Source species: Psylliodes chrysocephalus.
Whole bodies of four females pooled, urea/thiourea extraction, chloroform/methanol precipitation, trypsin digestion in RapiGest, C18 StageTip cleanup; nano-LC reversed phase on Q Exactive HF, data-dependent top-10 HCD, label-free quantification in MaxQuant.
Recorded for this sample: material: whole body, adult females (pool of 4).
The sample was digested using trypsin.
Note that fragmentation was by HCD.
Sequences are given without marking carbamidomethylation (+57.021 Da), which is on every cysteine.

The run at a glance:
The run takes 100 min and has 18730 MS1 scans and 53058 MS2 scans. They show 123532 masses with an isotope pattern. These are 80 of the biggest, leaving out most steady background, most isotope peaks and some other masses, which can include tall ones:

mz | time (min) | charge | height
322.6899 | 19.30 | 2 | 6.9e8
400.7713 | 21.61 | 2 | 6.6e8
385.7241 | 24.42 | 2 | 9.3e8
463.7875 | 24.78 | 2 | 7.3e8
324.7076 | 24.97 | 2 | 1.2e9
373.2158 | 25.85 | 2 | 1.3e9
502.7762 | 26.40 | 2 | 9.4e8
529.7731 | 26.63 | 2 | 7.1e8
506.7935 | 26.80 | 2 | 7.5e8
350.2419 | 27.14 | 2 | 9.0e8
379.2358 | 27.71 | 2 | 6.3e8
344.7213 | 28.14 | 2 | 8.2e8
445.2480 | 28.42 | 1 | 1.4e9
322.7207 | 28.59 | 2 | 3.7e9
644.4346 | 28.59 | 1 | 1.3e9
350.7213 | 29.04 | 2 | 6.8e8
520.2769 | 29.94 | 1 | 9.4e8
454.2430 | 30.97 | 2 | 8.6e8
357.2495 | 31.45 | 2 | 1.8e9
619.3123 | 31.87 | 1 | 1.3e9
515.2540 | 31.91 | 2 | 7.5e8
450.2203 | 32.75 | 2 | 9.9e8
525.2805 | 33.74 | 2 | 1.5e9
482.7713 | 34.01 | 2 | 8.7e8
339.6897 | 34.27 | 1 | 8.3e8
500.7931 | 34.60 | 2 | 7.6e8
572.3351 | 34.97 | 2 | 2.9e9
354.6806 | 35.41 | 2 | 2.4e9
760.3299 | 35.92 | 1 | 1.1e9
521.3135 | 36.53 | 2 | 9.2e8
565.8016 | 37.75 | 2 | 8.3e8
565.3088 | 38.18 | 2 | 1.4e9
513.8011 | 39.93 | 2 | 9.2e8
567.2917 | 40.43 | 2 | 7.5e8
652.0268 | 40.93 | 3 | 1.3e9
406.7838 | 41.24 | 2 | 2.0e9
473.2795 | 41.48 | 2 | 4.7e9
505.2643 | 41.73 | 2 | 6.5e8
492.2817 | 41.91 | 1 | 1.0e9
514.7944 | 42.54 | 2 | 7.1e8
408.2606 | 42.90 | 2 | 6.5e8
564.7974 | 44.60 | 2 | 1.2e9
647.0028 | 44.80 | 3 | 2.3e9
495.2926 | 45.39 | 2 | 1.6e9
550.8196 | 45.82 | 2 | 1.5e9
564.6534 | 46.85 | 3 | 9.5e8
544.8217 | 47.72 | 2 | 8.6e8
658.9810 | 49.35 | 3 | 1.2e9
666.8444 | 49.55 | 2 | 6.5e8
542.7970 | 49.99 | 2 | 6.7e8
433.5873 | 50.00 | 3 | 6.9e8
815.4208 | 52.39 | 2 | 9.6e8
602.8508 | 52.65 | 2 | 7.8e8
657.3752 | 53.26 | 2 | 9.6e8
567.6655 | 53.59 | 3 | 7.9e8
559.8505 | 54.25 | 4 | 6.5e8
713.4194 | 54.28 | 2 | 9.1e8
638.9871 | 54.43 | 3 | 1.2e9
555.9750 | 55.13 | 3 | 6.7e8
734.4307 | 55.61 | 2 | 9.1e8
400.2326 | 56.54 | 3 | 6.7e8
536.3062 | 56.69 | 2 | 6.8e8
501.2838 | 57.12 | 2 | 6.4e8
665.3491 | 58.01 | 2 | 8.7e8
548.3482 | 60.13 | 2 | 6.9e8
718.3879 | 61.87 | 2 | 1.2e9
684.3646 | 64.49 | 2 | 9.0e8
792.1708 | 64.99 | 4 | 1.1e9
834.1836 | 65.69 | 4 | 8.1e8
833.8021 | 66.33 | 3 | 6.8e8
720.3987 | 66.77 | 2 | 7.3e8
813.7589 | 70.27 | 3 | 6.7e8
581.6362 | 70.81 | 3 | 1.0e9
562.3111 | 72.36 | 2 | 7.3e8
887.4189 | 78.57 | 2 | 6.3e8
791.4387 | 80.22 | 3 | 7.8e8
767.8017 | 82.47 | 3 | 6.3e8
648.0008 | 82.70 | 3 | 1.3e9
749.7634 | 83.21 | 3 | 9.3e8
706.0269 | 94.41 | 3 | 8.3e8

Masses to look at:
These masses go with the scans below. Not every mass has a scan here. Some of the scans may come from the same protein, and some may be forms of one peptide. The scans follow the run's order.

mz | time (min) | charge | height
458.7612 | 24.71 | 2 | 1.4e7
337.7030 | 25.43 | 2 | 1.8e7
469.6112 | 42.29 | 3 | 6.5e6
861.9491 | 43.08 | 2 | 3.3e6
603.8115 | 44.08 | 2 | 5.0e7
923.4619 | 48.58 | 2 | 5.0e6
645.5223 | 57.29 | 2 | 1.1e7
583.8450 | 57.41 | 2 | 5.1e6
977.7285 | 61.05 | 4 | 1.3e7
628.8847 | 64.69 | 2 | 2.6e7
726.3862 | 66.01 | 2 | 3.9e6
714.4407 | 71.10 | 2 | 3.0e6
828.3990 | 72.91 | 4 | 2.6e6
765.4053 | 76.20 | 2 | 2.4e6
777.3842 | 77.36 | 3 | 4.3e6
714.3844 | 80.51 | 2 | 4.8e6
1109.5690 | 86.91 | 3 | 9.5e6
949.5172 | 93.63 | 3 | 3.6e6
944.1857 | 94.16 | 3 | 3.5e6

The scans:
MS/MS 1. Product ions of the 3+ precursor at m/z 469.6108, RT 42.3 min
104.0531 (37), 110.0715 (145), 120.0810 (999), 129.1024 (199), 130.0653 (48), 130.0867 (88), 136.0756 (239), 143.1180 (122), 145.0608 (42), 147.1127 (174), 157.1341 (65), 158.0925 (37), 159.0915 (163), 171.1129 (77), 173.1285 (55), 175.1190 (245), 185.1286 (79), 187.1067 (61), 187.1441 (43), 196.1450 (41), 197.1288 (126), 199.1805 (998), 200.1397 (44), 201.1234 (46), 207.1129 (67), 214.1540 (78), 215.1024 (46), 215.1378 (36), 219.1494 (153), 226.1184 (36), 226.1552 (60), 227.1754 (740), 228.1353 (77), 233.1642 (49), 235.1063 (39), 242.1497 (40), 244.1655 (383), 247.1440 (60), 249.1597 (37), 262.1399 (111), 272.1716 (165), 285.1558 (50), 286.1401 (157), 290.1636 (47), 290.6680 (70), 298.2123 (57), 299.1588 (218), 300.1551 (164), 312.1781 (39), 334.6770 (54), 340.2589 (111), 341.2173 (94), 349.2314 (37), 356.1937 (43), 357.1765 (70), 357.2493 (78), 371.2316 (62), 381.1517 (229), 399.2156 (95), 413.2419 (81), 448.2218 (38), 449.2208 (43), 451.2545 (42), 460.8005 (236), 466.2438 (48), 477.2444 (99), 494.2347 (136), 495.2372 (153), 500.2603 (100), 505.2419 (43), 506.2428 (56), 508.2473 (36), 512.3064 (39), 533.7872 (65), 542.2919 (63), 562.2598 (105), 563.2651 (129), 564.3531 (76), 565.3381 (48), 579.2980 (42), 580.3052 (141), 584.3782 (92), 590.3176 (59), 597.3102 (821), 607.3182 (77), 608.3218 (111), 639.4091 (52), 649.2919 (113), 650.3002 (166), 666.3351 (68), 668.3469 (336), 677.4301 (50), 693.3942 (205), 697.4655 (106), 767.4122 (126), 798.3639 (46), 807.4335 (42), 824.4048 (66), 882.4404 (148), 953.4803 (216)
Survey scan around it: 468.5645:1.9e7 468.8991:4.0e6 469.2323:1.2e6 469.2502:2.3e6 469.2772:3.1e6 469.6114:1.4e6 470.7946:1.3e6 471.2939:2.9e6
Ions assigned:
a2+: 199.18
y5+: 597.31
b2+: 227.18
y6+: 668.35
y1+: 175.12
y5++: 299.16
y9+: 953.48
internal LAD: 300.16
internal ADV: 286.14
y8+: 882.44
imm H: 110.07
y5-H2O+ iso1: 580.31
y7+: 767.41
b3+: 340.26
y4+: 500.26
y9++: 477.24
internal ILAD: 413.24
internal ADVA: 357.18
y10++: 533.79
internal ILA: 298.21
y6++: 334.68
b6+: 639.41
y10+++: 356.19
y5-H2O+: 579.30
y2+: 312.18
y1-NH3+: 158.09
Leading candidate: LLILADVAPTSHR as its M+1 isotope
Conf.: confident
Close rivals: none in contention
From: leucine--tRNA ligase (PSYICH_LOCUS10291, A0A9P0D2H4)

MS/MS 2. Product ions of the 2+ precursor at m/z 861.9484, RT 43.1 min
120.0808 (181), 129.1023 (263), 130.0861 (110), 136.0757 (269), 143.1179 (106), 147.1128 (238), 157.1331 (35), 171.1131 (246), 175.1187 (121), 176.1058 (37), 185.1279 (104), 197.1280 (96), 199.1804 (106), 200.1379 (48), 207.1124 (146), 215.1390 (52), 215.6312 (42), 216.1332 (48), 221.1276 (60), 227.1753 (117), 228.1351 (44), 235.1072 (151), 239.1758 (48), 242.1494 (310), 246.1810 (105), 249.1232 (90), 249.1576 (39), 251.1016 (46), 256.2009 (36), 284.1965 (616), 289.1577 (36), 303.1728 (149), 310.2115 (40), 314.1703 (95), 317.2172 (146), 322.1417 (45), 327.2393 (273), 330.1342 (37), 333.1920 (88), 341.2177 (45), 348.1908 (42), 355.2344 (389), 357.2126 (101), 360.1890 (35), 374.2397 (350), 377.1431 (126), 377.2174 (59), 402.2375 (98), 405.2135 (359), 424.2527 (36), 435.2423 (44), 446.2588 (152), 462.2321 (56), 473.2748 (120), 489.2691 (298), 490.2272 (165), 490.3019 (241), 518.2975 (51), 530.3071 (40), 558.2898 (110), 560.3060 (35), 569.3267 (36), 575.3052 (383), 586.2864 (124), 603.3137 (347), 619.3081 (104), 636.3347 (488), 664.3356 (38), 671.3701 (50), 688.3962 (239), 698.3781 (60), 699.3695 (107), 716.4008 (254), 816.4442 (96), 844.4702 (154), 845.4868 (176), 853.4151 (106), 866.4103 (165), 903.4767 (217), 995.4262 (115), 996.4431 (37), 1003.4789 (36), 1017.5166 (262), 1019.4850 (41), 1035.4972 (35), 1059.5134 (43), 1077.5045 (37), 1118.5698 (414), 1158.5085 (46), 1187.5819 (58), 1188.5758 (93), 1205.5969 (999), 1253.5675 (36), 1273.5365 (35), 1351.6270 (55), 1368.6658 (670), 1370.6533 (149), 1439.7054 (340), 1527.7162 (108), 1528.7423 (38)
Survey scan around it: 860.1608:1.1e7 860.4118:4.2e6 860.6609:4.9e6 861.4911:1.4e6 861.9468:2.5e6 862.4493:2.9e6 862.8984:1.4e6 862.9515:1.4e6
Ions assigned:
y11+: 1205.60
y12+: 1368.67
b3+: 284.20
y10+: 1118.57
b4+: 355.23
y5+: 575.31
internal GIAY: 405.21
y13+: 1439.71
internal QI: 242.15
a4+: 327.24
imm Y: 136.08
y1-H2O+: 129.10
y9+: 1017.52
b2+: 171.11
a5+: 490.30
y6+: 688.40
y1+: 147.11
y8+: 903.48
y4+: 446.26
internal AY: 235.11
y3+: 317.22
internal AY-CO: 207.11
y1-NH3+: 130.09
a2+: 143.12
y2+: 246.18
internal IA: 185.13
y7+: 816.44
y11-NH3+: 1188.58
y11-H2O+: 1187.58
y12-NH3+: 1351.63
b5+: 518.30
y6-NH3+: 671.37
internal YS: 251.10
internal AYS: 322.14
internal IAY: 348.19
a3+: 256.20
internal IA-CO: 157.13
b10+: 1035.50
Leading candidate: LGIAYSTNSQIEEAVK
Conf.: confident
Close rivals: none in contention
From: Tetratricopeptide SHNi-TPR domain-containing protein (PSYICH_LOCUS12848, A0A9P0D1V6)

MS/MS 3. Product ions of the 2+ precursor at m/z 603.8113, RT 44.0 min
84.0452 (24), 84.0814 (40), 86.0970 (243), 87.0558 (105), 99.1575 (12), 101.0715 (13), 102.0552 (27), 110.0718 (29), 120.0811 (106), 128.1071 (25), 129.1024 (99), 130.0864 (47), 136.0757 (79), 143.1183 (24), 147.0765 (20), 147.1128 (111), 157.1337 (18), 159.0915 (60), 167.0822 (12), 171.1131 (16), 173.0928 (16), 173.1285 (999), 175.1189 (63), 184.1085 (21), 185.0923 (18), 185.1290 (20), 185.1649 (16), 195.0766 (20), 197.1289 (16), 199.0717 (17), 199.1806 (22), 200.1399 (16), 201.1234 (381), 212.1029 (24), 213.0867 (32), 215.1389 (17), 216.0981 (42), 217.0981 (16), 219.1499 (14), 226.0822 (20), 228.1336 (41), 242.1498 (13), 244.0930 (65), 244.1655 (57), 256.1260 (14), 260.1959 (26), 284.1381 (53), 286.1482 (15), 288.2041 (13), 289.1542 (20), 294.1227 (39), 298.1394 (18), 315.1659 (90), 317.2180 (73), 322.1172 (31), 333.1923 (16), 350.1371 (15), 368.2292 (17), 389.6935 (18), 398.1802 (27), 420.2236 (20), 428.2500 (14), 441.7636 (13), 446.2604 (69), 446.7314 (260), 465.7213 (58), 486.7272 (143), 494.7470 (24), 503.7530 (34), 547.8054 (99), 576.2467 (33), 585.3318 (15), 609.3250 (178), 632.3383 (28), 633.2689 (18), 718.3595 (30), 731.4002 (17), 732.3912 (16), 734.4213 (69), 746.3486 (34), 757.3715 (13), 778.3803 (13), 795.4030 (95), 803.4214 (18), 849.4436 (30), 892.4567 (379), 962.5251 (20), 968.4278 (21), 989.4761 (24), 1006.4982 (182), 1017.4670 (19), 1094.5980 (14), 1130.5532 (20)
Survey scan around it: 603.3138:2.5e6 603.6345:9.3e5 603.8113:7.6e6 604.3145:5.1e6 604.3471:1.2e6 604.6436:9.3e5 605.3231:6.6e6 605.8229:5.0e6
Ions assigned:
a2+: 173.13
b2+: 201.12
y7+: 892.46
y7++: 446.73
imm L/I: 86.10
y8+: 1006.50
y5+: 609.33
y1+: 147.11
imm N: 87.06
y1-H2O+: 129.10
y6+: 795.40
b3+: 315.17
imm Y: 136.08
y3+: 317.22
y4+: 446.26
imm W: 159.09
internal PW: 284.14
y1-NH3+: 130.09
internal IN: 228.13
imm K-NH3: 84.08
y8++: 503.75
internal PWYEGL: 746.35
internal PWYE: 576.25
internal NPW: 398.18
imm E: 102.06
y2+: 260.20
internal NP: 212.10
y8-NH3+: 989.48
imm E-H2O: 84.05
y8-H2O++: 494.75
internal GL-CO: 143.12
internal NP-CO: 184.11
b3-NH3+: 298.14
internal PWYEG: 633.27
y6-NH3++: 389.69
internal GL: 171.11
internal IN-CO: 200.14
internal YEG: 350.14
y4-H2O+: 428.25
y6-NH3+: 778.38
Leading candidate: SINPWYEGLK
Conf.: confident
Close rivals: none in contention
From: Translocator protein (PSYICH_LOCUS15644, A0A9P0GL14)

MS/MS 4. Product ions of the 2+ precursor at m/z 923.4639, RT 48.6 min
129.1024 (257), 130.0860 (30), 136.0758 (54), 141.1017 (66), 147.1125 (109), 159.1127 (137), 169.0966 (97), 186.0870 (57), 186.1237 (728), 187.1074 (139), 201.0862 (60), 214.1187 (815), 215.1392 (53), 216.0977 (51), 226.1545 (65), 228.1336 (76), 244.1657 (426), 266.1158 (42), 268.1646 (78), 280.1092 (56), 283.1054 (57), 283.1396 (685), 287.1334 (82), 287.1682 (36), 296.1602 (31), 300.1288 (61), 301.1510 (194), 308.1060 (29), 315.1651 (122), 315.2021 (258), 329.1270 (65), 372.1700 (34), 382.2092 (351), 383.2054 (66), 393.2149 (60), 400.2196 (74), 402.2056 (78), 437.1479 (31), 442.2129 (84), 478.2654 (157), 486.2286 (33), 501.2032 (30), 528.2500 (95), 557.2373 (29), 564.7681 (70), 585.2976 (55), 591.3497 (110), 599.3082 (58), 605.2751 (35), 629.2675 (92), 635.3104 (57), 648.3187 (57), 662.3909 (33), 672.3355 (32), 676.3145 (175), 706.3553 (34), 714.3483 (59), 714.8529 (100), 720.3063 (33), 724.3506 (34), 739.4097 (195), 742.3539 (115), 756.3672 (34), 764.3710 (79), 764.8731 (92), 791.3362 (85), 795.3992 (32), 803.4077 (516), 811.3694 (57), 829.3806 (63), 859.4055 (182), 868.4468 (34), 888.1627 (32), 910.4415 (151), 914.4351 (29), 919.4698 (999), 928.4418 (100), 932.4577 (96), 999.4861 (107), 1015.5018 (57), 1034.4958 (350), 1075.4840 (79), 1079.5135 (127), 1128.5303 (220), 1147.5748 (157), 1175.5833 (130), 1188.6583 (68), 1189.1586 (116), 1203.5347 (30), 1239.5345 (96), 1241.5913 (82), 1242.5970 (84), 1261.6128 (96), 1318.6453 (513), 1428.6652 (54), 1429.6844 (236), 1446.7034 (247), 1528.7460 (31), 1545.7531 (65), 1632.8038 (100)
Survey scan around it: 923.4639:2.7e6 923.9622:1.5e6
Ions assigned:
y8+: 919.47
b2+: 214.12
a2+: 186.12
b3-H2O+: 283.14
y12+: 1318.65
y2+: 244.17
b4-H2O+: 382.21
y9+: 1034.50
y3+: 315.20
y1-H2O+: 129.10
y13+: 1446.70
y13-NH3+: 1429.68
b3+: 301.15
internal PCALYA: 676.31
y4+: 478.27
y10+: 1147.57
internal VS: 187.11
internal VS-CO: 159.11
internal SVQ: 315.17
y5+: 591.35
y1+: 147.11
y13-H2O++: 714.85
y15+: 1632.80
internal AP: 169.10
y11+: 1261.61
y14-NH3++: 764.87
internal PCAL: 442.21
internal VQ: 228.13
b4+: 400.22
internal AP-CO: 141.10
internal PCA: 329.13
y2-H2O+: 226.15
internal QGN: 300.13
internal QG: 186.09
b6+: 585.30
imm Y: 136.08
internal PCALY: 605.28
y6+: 662.39
b8-NH3+: 795.40
y14-NH3+: 1528.75
y1-NH3+: 130.09
Leading candidate: NVSVQGNLDPCALYAPK
Conf.: confident
Close rivals: none in contention
From: Uroporphyrinogen decarboxylase (PSYICH_LOCUS4546, A0A9P0CQX9)

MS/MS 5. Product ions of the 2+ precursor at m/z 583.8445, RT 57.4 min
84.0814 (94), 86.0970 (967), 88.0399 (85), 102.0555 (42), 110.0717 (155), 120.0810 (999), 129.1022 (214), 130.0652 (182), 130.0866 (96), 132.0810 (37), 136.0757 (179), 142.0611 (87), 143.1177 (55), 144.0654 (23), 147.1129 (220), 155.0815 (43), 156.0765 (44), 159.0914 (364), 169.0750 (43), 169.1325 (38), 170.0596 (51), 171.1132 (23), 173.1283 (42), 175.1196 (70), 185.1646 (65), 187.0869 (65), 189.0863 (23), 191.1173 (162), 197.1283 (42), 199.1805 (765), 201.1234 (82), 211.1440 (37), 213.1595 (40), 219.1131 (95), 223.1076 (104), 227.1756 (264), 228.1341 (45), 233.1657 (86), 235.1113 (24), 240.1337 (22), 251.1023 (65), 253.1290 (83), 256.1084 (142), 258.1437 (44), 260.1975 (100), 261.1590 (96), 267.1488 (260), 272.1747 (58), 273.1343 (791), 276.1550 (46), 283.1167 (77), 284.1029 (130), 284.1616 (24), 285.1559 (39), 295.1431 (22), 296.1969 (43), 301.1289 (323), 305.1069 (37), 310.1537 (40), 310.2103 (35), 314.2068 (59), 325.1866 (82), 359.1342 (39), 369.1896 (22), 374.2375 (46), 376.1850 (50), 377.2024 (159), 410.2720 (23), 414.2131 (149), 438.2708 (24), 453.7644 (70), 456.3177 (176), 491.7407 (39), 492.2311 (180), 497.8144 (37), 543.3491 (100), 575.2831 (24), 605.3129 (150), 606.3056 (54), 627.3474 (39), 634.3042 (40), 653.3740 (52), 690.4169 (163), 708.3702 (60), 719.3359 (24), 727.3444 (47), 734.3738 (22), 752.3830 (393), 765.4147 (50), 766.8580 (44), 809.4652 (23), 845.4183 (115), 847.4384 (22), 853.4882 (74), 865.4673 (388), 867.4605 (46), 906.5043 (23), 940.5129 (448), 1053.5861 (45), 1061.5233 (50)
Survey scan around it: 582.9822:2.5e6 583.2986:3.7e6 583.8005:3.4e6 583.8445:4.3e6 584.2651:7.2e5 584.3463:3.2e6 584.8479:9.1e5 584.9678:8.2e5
Ions assigned:
imm F: 120.08
imm L/I: 86.10
a2+: 199.18
y8+: 940.51
b2+: 227.18
y1+: 147.11
y1-H2O+: 129.10
imm Y: 136.08
y4+: 456.32
y6+: 690.42
y2+: 260.20
y5+: 543.35
y1-NH3+: 130.09
imm K-NH3: 84.08
y7+: 853.49
b3+: 314.21
y5++: 272.17
y9+: 1053.59
b3-H2O+: 296.20
internal PVL: 310.21
internal SPV: 284.16
Leading candidate: LLSYFSPVLK
Conf.: confident
Close rivals: none in contention
From: Translation initiation factor eIF2B subunit epsilon (PSYICH_LOCUS1660, A0A9P0CI50)

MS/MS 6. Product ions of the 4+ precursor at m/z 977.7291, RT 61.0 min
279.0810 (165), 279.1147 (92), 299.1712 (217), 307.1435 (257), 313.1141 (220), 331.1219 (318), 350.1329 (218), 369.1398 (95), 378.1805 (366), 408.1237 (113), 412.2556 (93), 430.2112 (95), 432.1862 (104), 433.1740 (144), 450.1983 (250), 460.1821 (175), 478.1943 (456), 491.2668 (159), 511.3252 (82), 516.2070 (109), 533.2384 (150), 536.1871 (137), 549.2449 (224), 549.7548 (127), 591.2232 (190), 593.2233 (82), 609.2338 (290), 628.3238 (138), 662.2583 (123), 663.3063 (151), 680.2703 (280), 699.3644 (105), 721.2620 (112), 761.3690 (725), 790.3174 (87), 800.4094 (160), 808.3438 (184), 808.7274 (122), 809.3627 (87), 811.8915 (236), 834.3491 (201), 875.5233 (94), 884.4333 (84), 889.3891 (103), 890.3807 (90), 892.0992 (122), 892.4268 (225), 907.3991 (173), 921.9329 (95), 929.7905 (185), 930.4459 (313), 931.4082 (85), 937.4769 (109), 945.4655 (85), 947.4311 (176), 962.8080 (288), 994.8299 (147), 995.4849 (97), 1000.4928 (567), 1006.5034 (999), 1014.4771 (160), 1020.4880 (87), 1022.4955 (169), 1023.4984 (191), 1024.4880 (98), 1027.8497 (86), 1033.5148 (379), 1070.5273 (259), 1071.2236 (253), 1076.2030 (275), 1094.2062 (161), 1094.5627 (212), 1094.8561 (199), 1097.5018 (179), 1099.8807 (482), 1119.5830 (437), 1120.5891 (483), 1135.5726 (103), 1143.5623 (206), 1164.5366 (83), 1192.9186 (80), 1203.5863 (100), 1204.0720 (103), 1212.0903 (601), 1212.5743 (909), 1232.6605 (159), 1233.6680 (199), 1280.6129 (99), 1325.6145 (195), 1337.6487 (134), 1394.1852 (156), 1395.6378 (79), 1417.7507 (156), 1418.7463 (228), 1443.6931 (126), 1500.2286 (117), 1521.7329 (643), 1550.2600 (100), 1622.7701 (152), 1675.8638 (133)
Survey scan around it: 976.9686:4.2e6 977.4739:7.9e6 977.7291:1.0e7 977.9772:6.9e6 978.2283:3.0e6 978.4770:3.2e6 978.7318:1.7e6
Ions assigned: -
Leading candidate: not identified
A peptide near this m/z would explain some peaks: M[Oxidation]MEQGQILPQEFNMLK (2+, m/z 976.97): b2+ 279.08, b3+ 408.12, b4+ 536.19, b6+ 721.26, b7+ 834.35, b8+ 947.43, y8+ 1006.50, y9+ 1119.58, y12+ 1417.75

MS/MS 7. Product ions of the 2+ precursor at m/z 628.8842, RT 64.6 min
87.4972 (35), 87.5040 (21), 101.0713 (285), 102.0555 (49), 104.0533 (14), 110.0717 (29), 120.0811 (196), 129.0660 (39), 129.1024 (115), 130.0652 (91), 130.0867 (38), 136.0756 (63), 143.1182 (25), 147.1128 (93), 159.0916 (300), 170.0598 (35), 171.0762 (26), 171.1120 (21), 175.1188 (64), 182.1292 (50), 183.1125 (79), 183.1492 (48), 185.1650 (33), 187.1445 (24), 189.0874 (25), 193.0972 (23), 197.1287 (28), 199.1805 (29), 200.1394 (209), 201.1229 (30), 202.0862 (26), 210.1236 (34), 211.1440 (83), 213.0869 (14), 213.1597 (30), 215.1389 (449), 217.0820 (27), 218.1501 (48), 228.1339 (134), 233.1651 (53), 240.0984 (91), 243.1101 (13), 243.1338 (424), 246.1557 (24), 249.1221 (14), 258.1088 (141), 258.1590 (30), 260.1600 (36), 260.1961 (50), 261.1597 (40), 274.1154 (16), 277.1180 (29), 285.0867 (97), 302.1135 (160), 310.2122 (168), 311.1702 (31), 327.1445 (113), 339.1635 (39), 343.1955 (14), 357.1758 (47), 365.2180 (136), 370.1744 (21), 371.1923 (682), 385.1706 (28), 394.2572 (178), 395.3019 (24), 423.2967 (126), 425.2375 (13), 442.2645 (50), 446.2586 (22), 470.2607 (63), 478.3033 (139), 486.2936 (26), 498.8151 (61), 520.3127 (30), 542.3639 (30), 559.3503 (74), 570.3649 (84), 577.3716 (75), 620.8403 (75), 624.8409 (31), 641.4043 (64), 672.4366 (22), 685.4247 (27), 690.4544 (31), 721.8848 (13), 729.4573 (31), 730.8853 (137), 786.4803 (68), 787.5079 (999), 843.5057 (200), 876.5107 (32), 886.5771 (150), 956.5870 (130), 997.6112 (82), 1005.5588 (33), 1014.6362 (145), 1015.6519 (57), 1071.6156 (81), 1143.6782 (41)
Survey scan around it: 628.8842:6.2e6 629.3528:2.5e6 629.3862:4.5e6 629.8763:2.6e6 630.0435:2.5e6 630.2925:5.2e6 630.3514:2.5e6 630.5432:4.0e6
Ions assigned:
y7+: 787.51
b3+: 371.19
a2+: 215.14
b2+: 243.13
imm Q: 101.07
y2-H2O+: 200.14
imm F: 120.08
y7++: 394.26
internal VPL: 310.21
y8+: 886.58
y9+: 1014.64
internal EQ: 258.11
y4+: 478.30
y3+: 365.22
internal QV: 228.13
internal PLVL: 423.30
y1-H2O+: 129.10
y1+: 147.11
internal EQ-H2O: 240.10
internal PLVLF: 570.36
internal PL: 211.14
y9-NH3+: 997.61
y5+: 577.37
internal PLVLFA: 641.40
b4+: 470.26
internal LF-CO: 233.17
a4+: 442.26
imm E: 102.06
y2+: 218.15
internal PL-CO: 183.15
internal EQV: 357.18
y10+: 1143.68
internal LF: 261.16
internal EQV-H2O: 339.16
y1-NH3+: 130.09
internal LV-CO: 185.17
y6+: 690.45
internal LV: 213.16
y2-NH3+: 201.12
internal VP: 197.13
a3+: 343.20
Leading candidate: IEQVPLVLFAK
Conf.: confident
Close rivals: none in contention
From: Uroporphyrinogen decarboxylase (PSYICH_LOCUS4546, A0A9P0CQX9)
Likely interfering peptide: WDLGGGITLVAR (2+, m/z 629.35): y1+ 175.12, y2+ 246.16, b2+ 302.11, y6+ 672.44, y7+ 729.46, y8+ 786.48, y9+ 843.51, y10+ 956.59, y11+ 1071.62

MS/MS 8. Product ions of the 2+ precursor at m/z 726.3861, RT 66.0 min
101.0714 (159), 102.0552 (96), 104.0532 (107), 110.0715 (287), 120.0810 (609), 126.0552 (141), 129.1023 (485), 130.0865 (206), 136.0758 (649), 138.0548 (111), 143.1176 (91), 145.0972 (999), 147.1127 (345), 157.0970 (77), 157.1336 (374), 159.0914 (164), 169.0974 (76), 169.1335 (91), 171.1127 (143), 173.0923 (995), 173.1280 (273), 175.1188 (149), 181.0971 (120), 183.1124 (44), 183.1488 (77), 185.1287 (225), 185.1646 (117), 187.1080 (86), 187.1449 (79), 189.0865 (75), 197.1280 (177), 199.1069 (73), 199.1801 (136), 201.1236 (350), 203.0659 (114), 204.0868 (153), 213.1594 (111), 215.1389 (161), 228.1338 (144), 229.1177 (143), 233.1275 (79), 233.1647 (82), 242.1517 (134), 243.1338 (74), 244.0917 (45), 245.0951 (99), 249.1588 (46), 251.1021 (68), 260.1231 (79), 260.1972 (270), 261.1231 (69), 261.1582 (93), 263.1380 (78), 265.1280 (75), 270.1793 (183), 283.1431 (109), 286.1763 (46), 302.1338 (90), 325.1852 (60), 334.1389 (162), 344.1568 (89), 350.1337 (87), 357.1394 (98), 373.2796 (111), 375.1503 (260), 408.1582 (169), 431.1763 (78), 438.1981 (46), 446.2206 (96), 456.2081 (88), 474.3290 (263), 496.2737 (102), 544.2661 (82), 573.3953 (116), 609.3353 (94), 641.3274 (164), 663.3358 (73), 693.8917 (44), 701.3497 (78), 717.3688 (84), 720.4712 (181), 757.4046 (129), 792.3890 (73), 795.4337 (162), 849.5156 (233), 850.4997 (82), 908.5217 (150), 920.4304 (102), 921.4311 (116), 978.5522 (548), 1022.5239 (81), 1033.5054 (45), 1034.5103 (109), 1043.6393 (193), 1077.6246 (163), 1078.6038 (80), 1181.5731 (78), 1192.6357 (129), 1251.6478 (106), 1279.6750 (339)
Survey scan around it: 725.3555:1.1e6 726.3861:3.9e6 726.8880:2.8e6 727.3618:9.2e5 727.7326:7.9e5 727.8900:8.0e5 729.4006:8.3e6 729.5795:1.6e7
Ions assigned:
a2+: 145.10
b2+: 173.09
imm F: 120.08
y8+: 978.55
y1-H2O+: 129.10
y1+: 147.11
y11+: 1279.68
y2+: 260.20
y4+: 474.33
b4+: 375.15
y7+: 849.52
y1-NH3+: 130.09
y6+: 720.47
y9+: 1077.62
y10+: 1192.64
y5+: 573.40
y3+: 373.28
b4-H2O+: 357.14
imm E: 102.06
internal SDV: 302.13
b5-H2O+: 456.21
precursor-H2O++: 717.37
b3+: 260.12
internal SDVE: 431.18
Leading candidate: TASDVEEFVTILK
Conf.: confident
Close rivals: none in contention
From: CRAL-TRIO domain-containing protein (PSYICH_LOCUS9449, A0A9P0CXV1)

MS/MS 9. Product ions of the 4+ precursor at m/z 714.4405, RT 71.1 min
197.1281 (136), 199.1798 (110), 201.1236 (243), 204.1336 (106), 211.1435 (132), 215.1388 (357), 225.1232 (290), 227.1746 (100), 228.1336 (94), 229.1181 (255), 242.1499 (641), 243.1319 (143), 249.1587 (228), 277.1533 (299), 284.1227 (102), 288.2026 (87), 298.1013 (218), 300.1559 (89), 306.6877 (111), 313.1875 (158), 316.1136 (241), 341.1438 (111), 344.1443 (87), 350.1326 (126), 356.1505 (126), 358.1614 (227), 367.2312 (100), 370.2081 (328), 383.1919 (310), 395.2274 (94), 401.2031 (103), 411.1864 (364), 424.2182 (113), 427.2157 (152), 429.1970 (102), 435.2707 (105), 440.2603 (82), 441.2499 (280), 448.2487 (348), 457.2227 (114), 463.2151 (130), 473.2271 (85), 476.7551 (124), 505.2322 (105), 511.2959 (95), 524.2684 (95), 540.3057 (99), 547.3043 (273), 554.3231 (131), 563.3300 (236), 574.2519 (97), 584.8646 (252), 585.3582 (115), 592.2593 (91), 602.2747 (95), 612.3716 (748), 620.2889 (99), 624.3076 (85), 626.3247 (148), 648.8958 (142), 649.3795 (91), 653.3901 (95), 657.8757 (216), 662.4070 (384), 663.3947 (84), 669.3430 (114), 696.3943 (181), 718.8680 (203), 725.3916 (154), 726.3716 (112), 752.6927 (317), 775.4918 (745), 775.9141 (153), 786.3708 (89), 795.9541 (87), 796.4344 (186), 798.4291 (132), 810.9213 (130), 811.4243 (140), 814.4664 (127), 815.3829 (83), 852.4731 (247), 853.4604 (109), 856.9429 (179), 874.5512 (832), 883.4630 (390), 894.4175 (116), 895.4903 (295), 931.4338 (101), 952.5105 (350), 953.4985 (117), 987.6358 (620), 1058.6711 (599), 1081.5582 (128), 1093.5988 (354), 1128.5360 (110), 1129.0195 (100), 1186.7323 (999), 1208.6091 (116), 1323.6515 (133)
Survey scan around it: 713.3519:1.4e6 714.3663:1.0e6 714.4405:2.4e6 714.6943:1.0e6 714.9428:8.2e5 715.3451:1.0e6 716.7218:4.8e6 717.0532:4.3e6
Ions assigned: -
Leading candidate: not identified

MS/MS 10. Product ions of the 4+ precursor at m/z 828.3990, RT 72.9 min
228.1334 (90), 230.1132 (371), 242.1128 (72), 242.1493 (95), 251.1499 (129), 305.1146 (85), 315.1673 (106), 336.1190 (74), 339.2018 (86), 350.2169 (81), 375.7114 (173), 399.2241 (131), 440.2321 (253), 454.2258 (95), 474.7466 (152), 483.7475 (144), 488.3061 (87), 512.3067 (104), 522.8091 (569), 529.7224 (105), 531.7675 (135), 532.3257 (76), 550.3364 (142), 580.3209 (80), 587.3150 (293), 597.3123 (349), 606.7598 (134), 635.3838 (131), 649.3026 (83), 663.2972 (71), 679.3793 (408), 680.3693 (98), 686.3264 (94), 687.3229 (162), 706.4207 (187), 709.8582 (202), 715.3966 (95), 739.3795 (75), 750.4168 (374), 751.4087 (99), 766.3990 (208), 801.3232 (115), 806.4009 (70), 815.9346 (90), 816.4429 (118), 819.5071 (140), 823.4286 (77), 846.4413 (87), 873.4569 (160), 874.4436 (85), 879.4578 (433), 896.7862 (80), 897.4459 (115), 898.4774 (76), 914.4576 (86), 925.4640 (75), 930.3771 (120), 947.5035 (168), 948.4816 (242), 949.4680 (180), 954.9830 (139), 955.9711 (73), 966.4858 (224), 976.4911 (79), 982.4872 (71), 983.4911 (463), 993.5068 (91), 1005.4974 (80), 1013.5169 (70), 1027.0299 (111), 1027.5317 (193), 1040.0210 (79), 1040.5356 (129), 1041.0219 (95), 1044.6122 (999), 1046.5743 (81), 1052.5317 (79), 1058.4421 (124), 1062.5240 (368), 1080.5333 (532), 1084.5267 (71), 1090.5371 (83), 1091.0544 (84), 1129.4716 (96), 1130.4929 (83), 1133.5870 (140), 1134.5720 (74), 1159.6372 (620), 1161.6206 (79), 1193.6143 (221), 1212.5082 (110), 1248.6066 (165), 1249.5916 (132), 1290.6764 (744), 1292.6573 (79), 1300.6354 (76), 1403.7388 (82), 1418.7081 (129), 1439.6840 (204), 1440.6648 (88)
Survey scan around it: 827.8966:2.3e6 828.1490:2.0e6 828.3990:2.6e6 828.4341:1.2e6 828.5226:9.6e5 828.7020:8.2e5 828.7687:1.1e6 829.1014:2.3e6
Ions assigned:
y17++: 983.49
y5+: 587.32
y13++: 766.40
y25-H2O++: 1439.68
y12++: 709.86
y8+: 947.50
y10+: 1248.61
y15++: 873.46
y9+: 1133.59
y16++: 954.98
b11-H2O++: 606.76
internal LGID: 399.22
y12+: 1418.71
b9+: 1058.44
b8+: 930.38
y14++ iso1: 816.44
b7+: 801.32
b11-H2O+: 1212.51
b9++: 529.72
b10+: 1129.47
y6+: 715.40
y14++: 815.93
y7+: 846.44
y19++: 1090.54
y18++: 1040.02
internal GYD: 336.12
y28+++: 1084.53
b12-H2O++: 663.30
Leading candidate: GAHFCLDEQATLGYDVLGIDWTMKPESVR as its M+2 isotope
Conf.: confident
Close rivals: none in contention
From: Uroporphyrinogen decarboxylase (PSYICH_LOCUS4546, A0A9P0CQX9)

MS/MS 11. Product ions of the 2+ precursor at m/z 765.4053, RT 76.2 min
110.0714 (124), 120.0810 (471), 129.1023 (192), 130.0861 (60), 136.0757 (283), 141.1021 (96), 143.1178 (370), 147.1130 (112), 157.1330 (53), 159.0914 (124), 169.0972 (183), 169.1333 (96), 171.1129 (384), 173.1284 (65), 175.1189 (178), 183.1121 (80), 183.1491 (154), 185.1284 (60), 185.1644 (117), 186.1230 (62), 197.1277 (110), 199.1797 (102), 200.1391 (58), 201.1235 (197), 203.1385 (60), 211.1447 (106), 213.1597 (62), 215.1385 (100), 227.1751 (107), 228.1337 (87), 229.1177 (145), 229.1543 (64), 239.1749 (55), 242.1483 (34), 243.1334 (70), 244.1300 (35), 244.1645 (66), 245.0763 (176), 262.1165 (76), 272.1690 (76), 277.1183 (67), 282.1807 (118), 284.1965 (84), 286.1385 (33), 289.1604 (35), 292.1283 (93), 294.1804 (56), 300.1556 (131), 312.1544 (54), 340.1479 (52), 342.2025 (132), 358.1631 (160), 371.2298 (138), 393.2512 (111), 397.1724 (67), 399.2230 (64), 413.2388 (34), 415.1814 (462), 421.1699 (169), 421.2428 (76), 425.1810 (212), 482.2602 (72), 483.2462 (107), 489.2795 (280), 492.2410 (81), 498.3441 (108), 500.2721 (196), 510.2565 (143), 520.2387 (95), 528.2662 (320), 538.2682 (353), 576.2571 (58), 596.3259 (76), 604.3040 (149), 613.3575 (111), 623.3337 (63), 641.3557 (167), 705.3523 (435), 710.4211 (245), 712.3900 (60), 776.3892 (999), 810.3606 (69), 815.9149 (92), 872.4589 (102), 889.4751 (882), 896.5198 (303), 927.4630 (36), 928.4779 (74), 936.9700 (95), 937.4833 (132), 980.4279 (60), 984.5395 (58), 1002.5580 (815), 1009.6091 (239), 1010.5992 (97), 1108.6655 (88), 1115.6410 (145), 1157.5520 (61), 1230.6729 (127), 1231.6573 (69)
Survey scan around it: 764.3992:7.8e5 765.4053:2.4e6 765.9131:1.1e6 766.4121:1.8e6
Ions assigned:
y7+: 776.39
y8+: 889.48
y9+: 1002.56
b4+: 415.18
y6+: 705.35
b2+: 171.11
a2+: 143.12
b5+: 528.27
y4+: 489.28
internal SL: 201.12
a5+: 500.27
y1+: 175.12
internal ED: 245.08
b6+: 641.36
internal LED: 358.16
y5+: 604.30
internal DI: 229.12
y10+: 1115.64
b5-H2O+: 510.26
internal DIL: 342.20
b3+: 300.16
y11+: 1230.67
a6+: 613.36
internal IL: 227.18
internal IL-CO: 199.18
internal LE-CO: 215.14
internal LN: 228.13
internal SL-H2O: 183.11
internal LE: 243.13
b4-H2O+: 397.17
internal SL-CO: 173.13
b6-H2O+: 623.33
internal LA: 185.13
internal LN-CO: 200.14
y9-H2O+: 984.54
internal LA-CO: 157.13
internal LED-H2O: 340.15
y2+: 289.16
Leading candidate: GLEDILLATDSLNR
Conf.: fairly confident
Close rivals: none in contention
From: Translation initiation factor eIF2B subunit epsilon (PSYICH_LOCUS1660, A0A9P0CI50)

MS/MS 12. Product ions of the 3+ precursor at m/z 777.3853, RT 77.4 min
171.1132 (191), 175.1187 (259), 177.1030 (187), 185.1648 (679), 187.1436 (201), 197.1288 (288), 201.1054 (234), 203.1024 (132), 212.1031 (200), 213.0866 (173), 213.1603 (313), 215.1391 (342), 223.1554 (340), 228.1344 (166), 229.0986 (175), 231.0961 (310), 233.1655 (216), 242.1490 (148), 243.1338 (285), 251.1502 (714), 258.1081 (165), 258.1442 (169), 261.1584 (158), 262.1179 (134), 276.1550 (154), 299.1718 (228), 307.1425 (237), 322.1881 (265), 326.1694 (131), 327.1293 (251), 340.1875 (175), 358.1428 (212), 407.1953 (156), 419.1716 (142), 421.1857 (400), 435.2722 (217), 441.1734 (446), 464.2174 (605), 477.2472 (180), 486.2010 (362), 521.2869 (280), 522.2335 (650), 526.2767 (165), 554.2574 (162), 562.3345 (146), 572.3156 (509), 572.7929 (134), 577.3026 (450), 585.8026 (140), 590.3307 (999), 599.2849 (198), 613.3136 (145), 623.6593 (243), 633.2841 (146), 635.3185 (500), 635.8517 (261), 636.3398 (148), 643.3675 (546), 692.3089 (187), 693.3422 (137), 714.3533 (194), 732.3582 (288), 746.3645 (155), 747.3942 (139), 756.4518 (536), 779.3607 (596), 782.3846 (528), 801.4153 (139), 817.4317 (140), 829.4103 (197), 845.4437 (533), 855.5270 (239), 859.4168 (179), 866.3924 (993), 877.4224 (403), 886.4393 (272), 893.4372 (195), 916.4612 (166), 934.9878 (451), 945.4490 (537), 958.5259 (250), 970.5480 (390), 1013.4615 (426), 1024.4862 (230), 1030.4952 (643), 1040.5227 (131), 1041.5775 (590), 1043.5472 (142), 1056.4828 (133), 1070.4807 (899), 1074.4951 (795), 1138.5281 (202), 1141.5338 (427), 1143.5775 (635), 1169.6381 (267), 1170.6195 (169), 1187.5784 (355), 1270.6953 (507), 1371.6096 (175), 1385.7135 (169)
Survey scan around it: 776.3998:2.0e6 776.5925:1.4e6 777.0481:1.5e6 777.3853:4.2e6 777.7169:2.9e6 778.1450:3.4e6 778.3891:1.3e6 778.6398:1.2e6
Ions assigned:
b5+: 590.33
y8+: 1074.50
b2+: 251.15
y4+: 522.23
b9+: 1030.50
b10+: 1143.58
y7-H2O++: 464.22
y7+: 945.45
y6+: 782.38
b5-H2O+: 572.32
y5+: 635.32
internal PNDN: 441.17
b9-NH3+: 1013.46
y3+: 421.19
y9+: 1187.58
a2+: 223.16
internal PND: 327.13
y2+: 307.14
b4+: 477.25
internal LPE: 340.19
b12+: 1385.71
b8+: 916.46
internal PNDNL: 554.26
a5+: 562.33
y8-H2O+: 1056.48
Leading candidate: HLPEIPNDNLIEYFLTNCK
Conf.: confident
Close rivals: none in contention
From: CRAL-TRIO domain-containing protein (PSYICH_LOCUS9449, A0A9P0CXV1)

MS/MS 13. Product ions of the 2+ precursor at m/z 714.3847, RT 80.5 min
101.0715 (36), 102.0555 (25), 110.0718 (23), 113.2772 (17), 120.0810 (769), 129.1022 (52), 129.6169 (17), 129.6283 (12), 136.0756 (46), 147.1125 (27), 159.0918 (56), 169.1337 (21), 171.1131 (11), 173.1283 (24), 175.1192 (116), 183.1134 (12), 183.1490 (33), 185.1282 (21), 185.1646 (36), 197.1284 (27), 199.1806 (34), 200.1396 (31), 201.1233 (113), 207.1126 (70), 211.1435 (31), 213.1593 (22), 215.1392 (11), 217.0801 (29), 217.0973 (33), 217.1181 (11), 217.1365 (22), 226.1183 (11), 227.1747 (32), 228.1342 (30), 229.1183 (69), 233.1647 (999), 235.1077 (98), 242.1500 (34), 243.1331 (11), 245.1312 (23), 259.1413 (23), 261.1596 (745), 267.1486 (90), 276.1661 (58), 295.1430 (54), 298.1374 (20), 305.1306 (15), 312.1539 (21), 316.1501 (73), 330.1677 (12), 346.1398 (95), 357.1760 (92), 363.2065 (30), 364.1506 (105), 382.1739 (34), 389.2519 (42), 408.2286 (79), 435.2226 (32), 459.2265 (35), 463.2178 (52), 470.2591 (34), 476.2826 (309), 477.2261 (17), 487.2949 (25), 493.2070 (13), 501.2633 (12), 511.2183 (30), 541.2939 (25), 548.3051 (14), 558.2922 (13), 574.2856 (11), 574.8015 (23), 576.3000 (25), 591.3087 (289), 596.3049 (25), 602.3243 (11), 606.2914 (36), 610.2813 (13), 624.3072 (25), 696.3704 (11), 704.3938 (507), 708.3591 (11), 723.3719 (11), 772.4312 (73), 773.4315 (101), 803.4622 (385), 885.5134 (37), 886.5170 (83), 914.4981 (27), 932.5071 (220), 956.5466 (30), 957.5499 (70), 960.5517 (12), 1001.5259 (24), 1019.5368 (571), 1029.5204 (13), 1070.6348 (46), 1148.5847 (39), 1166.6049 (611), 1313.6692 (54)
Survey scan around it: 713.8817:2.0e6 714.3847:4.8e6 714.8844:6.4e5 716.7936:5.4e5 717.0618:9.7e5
Ions assigned:
a2+: 233.16
imm F: 120.08
b2+: 261.16
y10+: 1166.60
y9+: 1019.54
y6+: 704.39
y7+: 803.46
y4+: 476.28
y5+: 591.31
y8+: 932.51
y1+: 175.12
internal SL: 201.12
internal FSE: 364.15
internal FS: 235.11
internal FSE-H2O: 346.14
internal FF-CO: 267.15
b3+: 408.23
internal SEV: 316.15
internal FS-CO: 207.11
internal EV: 229.12
y2+: 276.17
y11+: 1313.67
internal FF: 295.14
internal FSEV: 463.22
y3+: 389.25
y10-H2O+: 1148.58
internal VI-CO: 185.16
b5-H2O+: 606.29
internal FFS: 382.17
internal FS-H2O: 217.10
internal FFSE: 511.22
internal SE: 217.08
internal LT-H2O: 197.13
y8-H2O+: 914.50
b5+: 624.31
imm E: 102.06
a5+: 596.30
y9-H2O+: 1001.53
internal SL-CO: 173.13
y10-H2O++: 574.80
y2-NH3+: 259.14
internal VI: 213.16
internal SEV-H2O: 298.14
y9-H2O++: 501.26
internal SL-H2O: 183.11
b6+: 723.37
y5-NH3+: 574.29
internal LT: 215.14
Leading candidate: LFFSEVIDSLTR as its M+1 isotope
Conf.: confident
Close rivals: none in contention
From: Translation initiation factor eIF2B subunit epsilon (PSYICH_LOCUS1660, A0A9P0CI50)

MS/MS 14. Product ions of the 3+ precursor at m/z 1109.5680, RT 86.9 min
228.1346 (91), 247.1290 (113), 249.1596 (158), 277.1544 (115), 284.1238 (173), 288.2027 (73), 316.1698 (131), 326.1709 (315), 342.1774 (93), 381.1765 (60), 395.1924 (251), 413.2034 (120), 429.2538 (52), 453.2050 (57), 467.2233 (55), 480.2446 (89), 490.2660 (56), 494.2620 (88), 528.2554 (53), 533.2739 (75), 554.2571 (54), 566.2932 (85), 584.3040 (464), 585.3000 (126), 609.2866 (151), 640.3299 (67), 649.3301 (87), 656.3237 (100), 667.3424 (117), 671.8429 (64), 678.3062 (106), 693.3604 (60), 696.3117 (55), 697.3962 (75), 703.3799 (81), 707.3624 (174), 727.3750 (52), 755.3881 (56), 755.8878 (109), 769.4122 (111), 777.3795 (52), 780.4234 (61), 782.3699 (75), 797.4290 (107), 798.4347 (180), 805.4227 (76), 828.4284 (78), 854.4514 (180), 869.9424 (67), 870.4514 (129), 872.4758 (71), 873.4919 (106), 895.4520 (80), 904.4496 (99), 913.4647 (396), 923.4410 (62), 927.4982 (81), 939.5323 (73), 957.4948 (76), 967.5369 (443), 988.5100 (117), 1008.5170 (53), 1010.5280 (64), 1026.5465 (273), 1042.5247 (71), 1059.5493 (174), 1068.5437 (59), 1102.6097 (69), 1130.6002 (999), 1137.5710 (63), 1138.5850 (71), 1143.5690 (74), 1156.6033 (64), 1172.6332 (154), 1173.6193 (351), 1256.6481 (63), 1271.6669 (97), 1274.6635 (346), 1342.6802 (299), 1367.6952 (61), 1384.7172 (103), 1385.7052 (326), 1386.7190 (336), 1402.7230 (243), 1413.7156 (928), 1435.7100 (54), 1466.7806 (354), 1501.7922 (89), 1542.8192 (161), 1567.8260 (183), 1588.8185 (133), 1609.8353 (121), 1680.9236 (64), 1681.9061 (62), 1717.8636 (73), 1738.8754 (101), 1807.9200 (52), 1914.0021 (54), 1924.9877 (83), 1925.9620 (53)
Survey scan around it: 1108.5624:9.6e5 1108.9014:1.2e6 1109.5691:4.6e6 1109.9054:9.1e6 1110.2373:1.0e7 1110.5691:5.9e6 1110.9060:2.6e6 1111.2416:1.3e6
Ions assigned:
b10+: 1130.60
b13+: 1413.72
y5+: 584.30
b9+: 967.54
y8+: 913.46
y10+: 1173.62
y11+: 1274.66
y12-NH3+ iso1: 1386.72
y12-NH3+: 1385.71
internal PVE: 326.17
b12+: 1342.68
y9+: 1026.55
y12+: 1402.72
y7+: 798.43
b8+: 854.45
b13++: 707.36
internal PDA: 284.12
a2+: 249.16
internal PDAPVE: 609.29
y14+: 1588.82
b16++ iso1: 870.45
b15+: 1609.84
internal PVES: 413.20
b2+: 277.15
y2+: 247.13
b14++: 755.89
b7+: 797.43
y12-H2O+: 1384.72
b16+: 1738.88
b17-H2O++: 904.45
internal NL: 228.13
internal PDAPV: 480.24
y13+: 1501.79
y5-H2O+: 566.29
b18+: 1924.99
y8-H2O+: 895.45
b15++: 805.42
y17++: 957.49
y15+: 1717.86
a10+: 1102.61
b16++: 869.94
internal PVESVQ: 640.33
b12++: 671.84
y11-H2O+: 1256.65
y7-H2O+: 780.42
internal PDAP: 381.18
b20-H2O++: 1068.54
b4+: 490.27
internal DTIH: 467.22
y17+: 1914.00
Leading candidate: YIVNLGHGIYPDAPVESVQTFIDTIHSIDL
Conf.: confident
Close rivals: none in contention
From: Uroporphyrinogen decarboxylase (PSYICH_LOCUS4546, A0A9P0CQX9)

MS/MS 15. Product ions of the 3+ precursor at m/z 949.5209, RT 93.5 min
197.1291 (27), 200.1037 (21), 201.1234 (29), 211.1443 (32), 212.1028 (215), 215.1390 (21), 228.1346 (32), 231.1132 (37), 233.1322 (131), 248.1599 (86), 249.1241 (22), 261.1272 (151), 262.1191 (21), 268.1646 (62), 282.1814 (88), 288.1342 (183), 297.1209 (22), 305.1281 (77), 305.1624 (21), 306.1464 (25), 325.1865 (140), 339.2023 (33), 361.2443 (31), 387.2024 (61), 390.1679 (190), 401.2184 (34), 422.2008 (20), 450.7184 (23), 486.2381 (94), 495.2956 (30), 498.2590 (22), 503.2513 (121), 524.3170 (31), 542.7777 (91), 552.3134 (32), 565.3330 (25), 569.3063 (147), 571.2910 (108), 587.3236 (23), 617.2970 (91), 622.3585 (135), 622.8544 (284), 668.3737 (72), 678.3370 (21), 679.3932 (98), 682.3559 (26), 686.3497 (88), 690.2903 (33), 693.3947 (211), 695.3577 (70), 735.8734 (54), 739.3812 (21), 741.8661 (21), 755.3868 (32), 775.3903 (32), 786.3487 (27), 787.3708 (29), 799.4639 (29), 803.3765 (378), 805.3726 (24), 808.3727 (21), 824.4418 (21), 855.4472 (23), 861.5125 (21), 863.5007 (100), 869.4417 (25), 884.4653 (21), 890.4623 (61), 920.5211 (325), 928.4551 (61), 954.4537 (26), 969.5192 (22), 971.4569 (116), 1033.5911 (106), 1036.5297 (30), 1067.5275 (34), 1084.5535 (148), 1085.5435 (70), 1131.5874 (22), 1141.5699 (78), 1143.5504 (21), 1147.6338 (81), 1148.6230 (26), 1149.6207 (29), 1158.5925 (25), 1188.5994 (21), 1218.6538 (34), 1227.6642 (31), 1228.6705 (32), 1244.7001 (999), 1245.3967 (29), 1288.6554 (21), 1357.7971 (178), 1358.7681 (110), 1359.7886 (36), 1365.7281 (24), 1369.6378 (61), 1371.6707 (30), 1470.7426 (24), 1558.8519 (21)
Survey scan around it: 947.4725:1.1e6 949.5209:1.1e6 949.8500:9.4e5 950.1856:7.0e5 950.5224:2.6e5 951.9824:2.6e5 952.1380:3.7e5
Ions assigned:
y13+: 1244.70
b6+: 803.38
y10+: 920.52
y13++: 622.85
internal PN: 212.10
y7+: 693.39
b3+: 390.17
internal GFT-H2O: 288.13
y14+: 1357.80
b2+: 261.13
b9+: 1084.55
internal LPN: 325.19
y6+: 622.36
a2+: 233.13
b4+: 503.25
b8+: 971.46
y11+: 1033.59
y9+: 863.50
y14++: 679.39
b5+: 617.30
internal PAI: 282.18
y2+: 248.16
y12+: 1147.63
b10+: 1141.57
internal FT-H2O: 231.11
b9-NH3+: 1067.53
internal PAIG: 339.20
internal PNLGGI: 552.31
internal IN: 228.13
y24++: 1228.67
internal LP: 211.14
y13-NH3+: 1227.66
y3+: 361.24
b12-H2O+: 1371.67
internal TV: 201.12
b6-NH3+: 786.35
b2-CH4SO+: 197.13
b8-NH3+: 954.45
internal GFT: 306.15
y5+: 565.33
b13-H2O+: 1470.74
internal FT: 249.12
internal IT: 215.14
b11+: 1288.66
b6-CH4SO+: 739.38
internal GGF: 262.12
Leading candidate: M[Oxidation]IEINWPAIGFTVLPNLGGIAGGFITK as its M+1 isotope
Conf.: confident
Close rivals: none in contention
From: Translocator protein (PSYICH_LOCUS15644, A0A9P0GL14)

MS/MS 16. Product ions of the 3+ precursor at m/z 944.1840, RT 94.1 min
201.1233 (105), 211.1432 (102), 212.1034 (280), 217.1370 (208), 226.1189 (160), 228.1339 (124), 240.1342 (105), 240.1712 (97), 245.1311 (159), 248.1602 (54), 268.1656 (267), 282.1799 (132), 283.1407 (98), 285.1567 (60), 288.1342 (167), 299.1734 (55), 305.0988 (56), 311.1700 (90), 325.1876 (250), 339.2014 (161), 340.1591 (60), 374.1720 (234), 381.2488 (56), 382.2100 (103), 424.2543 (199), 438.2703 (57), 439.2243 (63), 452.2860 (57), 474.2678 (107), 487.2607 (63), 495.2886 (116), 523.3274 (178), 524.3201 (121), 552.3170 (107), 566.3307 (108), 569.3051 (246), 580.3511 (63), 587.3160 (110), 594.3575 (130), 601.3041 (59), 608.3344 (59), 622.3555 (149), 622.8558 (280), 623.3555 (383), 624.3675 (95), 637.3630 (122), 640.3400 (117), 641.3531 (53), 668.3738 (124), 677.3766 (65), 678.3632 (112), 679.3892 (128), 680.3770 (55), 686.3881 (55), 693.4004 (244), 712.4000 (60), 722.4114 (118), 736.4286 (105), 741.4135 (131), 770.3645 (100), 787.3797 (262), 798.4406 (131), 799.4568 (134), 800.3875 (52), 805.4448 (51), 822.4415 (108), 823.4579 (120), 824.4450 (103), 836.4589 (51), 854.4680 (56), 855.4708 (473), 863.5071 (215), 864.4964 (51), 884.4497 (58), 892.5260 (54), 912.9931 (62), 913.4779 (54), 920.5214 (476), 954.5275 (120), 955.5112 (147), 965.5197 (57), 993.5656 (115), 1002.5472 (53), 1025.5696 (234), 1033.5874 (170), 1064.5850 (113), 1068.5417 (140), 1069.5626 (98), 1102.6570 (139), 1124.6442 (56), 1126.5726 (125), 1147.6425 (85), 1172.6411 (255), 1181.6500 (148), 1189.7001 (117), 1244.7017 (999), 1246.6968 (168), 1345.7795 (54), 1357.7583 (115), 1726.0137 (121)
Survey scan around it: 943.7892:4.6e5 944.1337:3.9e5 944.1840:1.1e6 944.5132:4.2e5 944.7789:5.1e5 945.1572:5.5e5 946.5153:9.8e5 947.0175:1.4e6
Ions assigned:
y13+: 1244.70
y10+: 920.52
y13++ iso1: 623.36
y13++: 622.86
b6+: 787.38
internal LPN: 325.19
y7+: 693.40
b3+: 374.17
y9+: 863.51
a2+: 217.14
internal VLPN: 424.25
y11+: 1033.59
internal PAIG: 339.20
b2+: 245.13
y6+: 622.36
b9+: 1068.54
internal PAI: 282.18
y14++: 679.39
internal LGG: 228.13
y14+: 1357.76
internal PAIGFT: 587.32
internal PNLGGI: 552.32
internal PNLG: 382.21
b6-NH3+: 770.36
y12+: 1147.64
b4+: 487.26
internal NLG: 285.16
b5+: 601.30
b7+: 884.45
internal LPNL: 438.27
internal GGIA: 299.17
y2+: 248.16
Leading candidate: MIEINWPAIGFTVLPNLGGIAGGFITK as its M+1 isotope
Conf.: confident
Close rivals: none in contention
From: Translocator protein (PSYICH_LOCUS15644, A0A9P0GL14)

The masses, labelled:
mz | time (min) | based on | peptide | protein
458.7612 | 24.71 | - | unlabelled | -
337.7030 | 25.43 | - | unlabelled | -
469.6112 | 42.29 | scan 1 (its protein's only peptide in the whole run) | LLILADVAPTSHR as its M+1 isotope | leucine--tRNA ligase (A0A9P0D2H4) (rests on one peptide)
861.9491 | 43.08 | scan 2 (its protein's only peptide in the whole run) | LGIAYSTNSQIEEAVK | Tetratricopeptide SHNi-TPR domain-containing protein (A0A9P0D1V6) (rests on one peptide)
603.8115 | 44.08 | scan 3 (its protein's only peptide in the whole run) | SINPWYEGLK | Translocator protein (A0A9P0GL14) (rests on one peptide)
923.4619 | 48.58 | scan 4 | NVSVQGNLDPCALYAPK | Uroporphyrinogen decarboxylase (A0A9P0CQX9)
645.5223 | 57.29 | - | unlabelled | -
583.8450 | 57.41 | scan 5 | LLSYFSPVLK | Translation initiation factor eIF2B subunit epsilon (A0A9P0CI50)
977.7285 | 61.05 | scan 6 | unlabelled | -
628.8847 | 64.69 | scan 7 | IEQVPLVLFAK | Uroporphyrinogen decarboxylase (A0A9P0CQX9)
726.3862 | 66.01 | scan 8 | TASDVEEFVTILK | CRAL-TRIO domain-containing protein (A0A9P0CXV1)
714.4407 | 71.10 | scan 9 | unlabelled | -
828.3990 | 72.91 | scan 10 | GAHFCLDEQATLGYDVLGIDWTMKPESVR as its M+2 isotope | Uroporphyrinogen decarboxylase (A0A9P0CQX9)
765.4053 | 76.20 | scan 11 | GLEDILLATDSLNR | Translation initiation factor eIF2B subunit epsilon (A0A9P0CI50)
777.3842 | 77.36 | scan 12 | HLPEIPNDNLIEYFLTNCK | CRAL-TRIO domain-containing protein (A0A9P0CXV1)
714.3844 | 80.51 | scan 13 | LFFSEVIDSLTR as its M+1 isotope | Translation initiation factor eIF2B subunit epsilon (A0A9P0CI50)
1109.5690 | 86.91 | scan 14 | YIVNLGHGIYPDAPVESVQTFIDTIHSIDL | Uroporphyrinogen decarboxylase (A0A9P0CQX9)
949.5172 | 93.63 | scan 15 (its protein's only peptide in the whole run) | M[Oxidation]IEINWPAIGFTVLPNLGGIAGGFITK as its M+1 isotope | Translocator protein (A0A9P0GL14) (rests on one peptide)
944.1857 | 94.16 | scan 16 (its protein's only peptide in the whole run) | MIEINWPAIGFTVLPNLGGIAGGFITK as its M+1 isotope | Translocator protein (A0A9P0GL14) (rests on one peptide)

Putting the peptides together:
- Scans 3, 15 and 16: 2 peptides of Translocator protein (PSYICH_LOCUS15644, A0A9P0GL14). These scans cover residues 1-27 and 29-38 of its 168 residues.
- Scans 4, 7, 10 and 14: 4 peptides of Uroporphyrinogen decarboxylase (PSYICH_LOCUS4546, A0A9P0CQX9). These scans cover residues 246-285, 292-308 and 327-356 of its 356 residues.
- Scans 5, 11 and 13: 3 peptides of Translation initiation factor eIF2B subunit epsilon (PSYICH_LOCUS1660, A0A9P0CI50). These scans cover residues 168-181, 476-487 and 544-553 of its 643 residues.
- Scans 8 and 12: 2 peptides of CRAL-TRIO domain-containing protein (PSYICH_LOCUS9449, A0A9P0CXV1). These scans cover residues 21-33 and 41-59 of its 302 residues.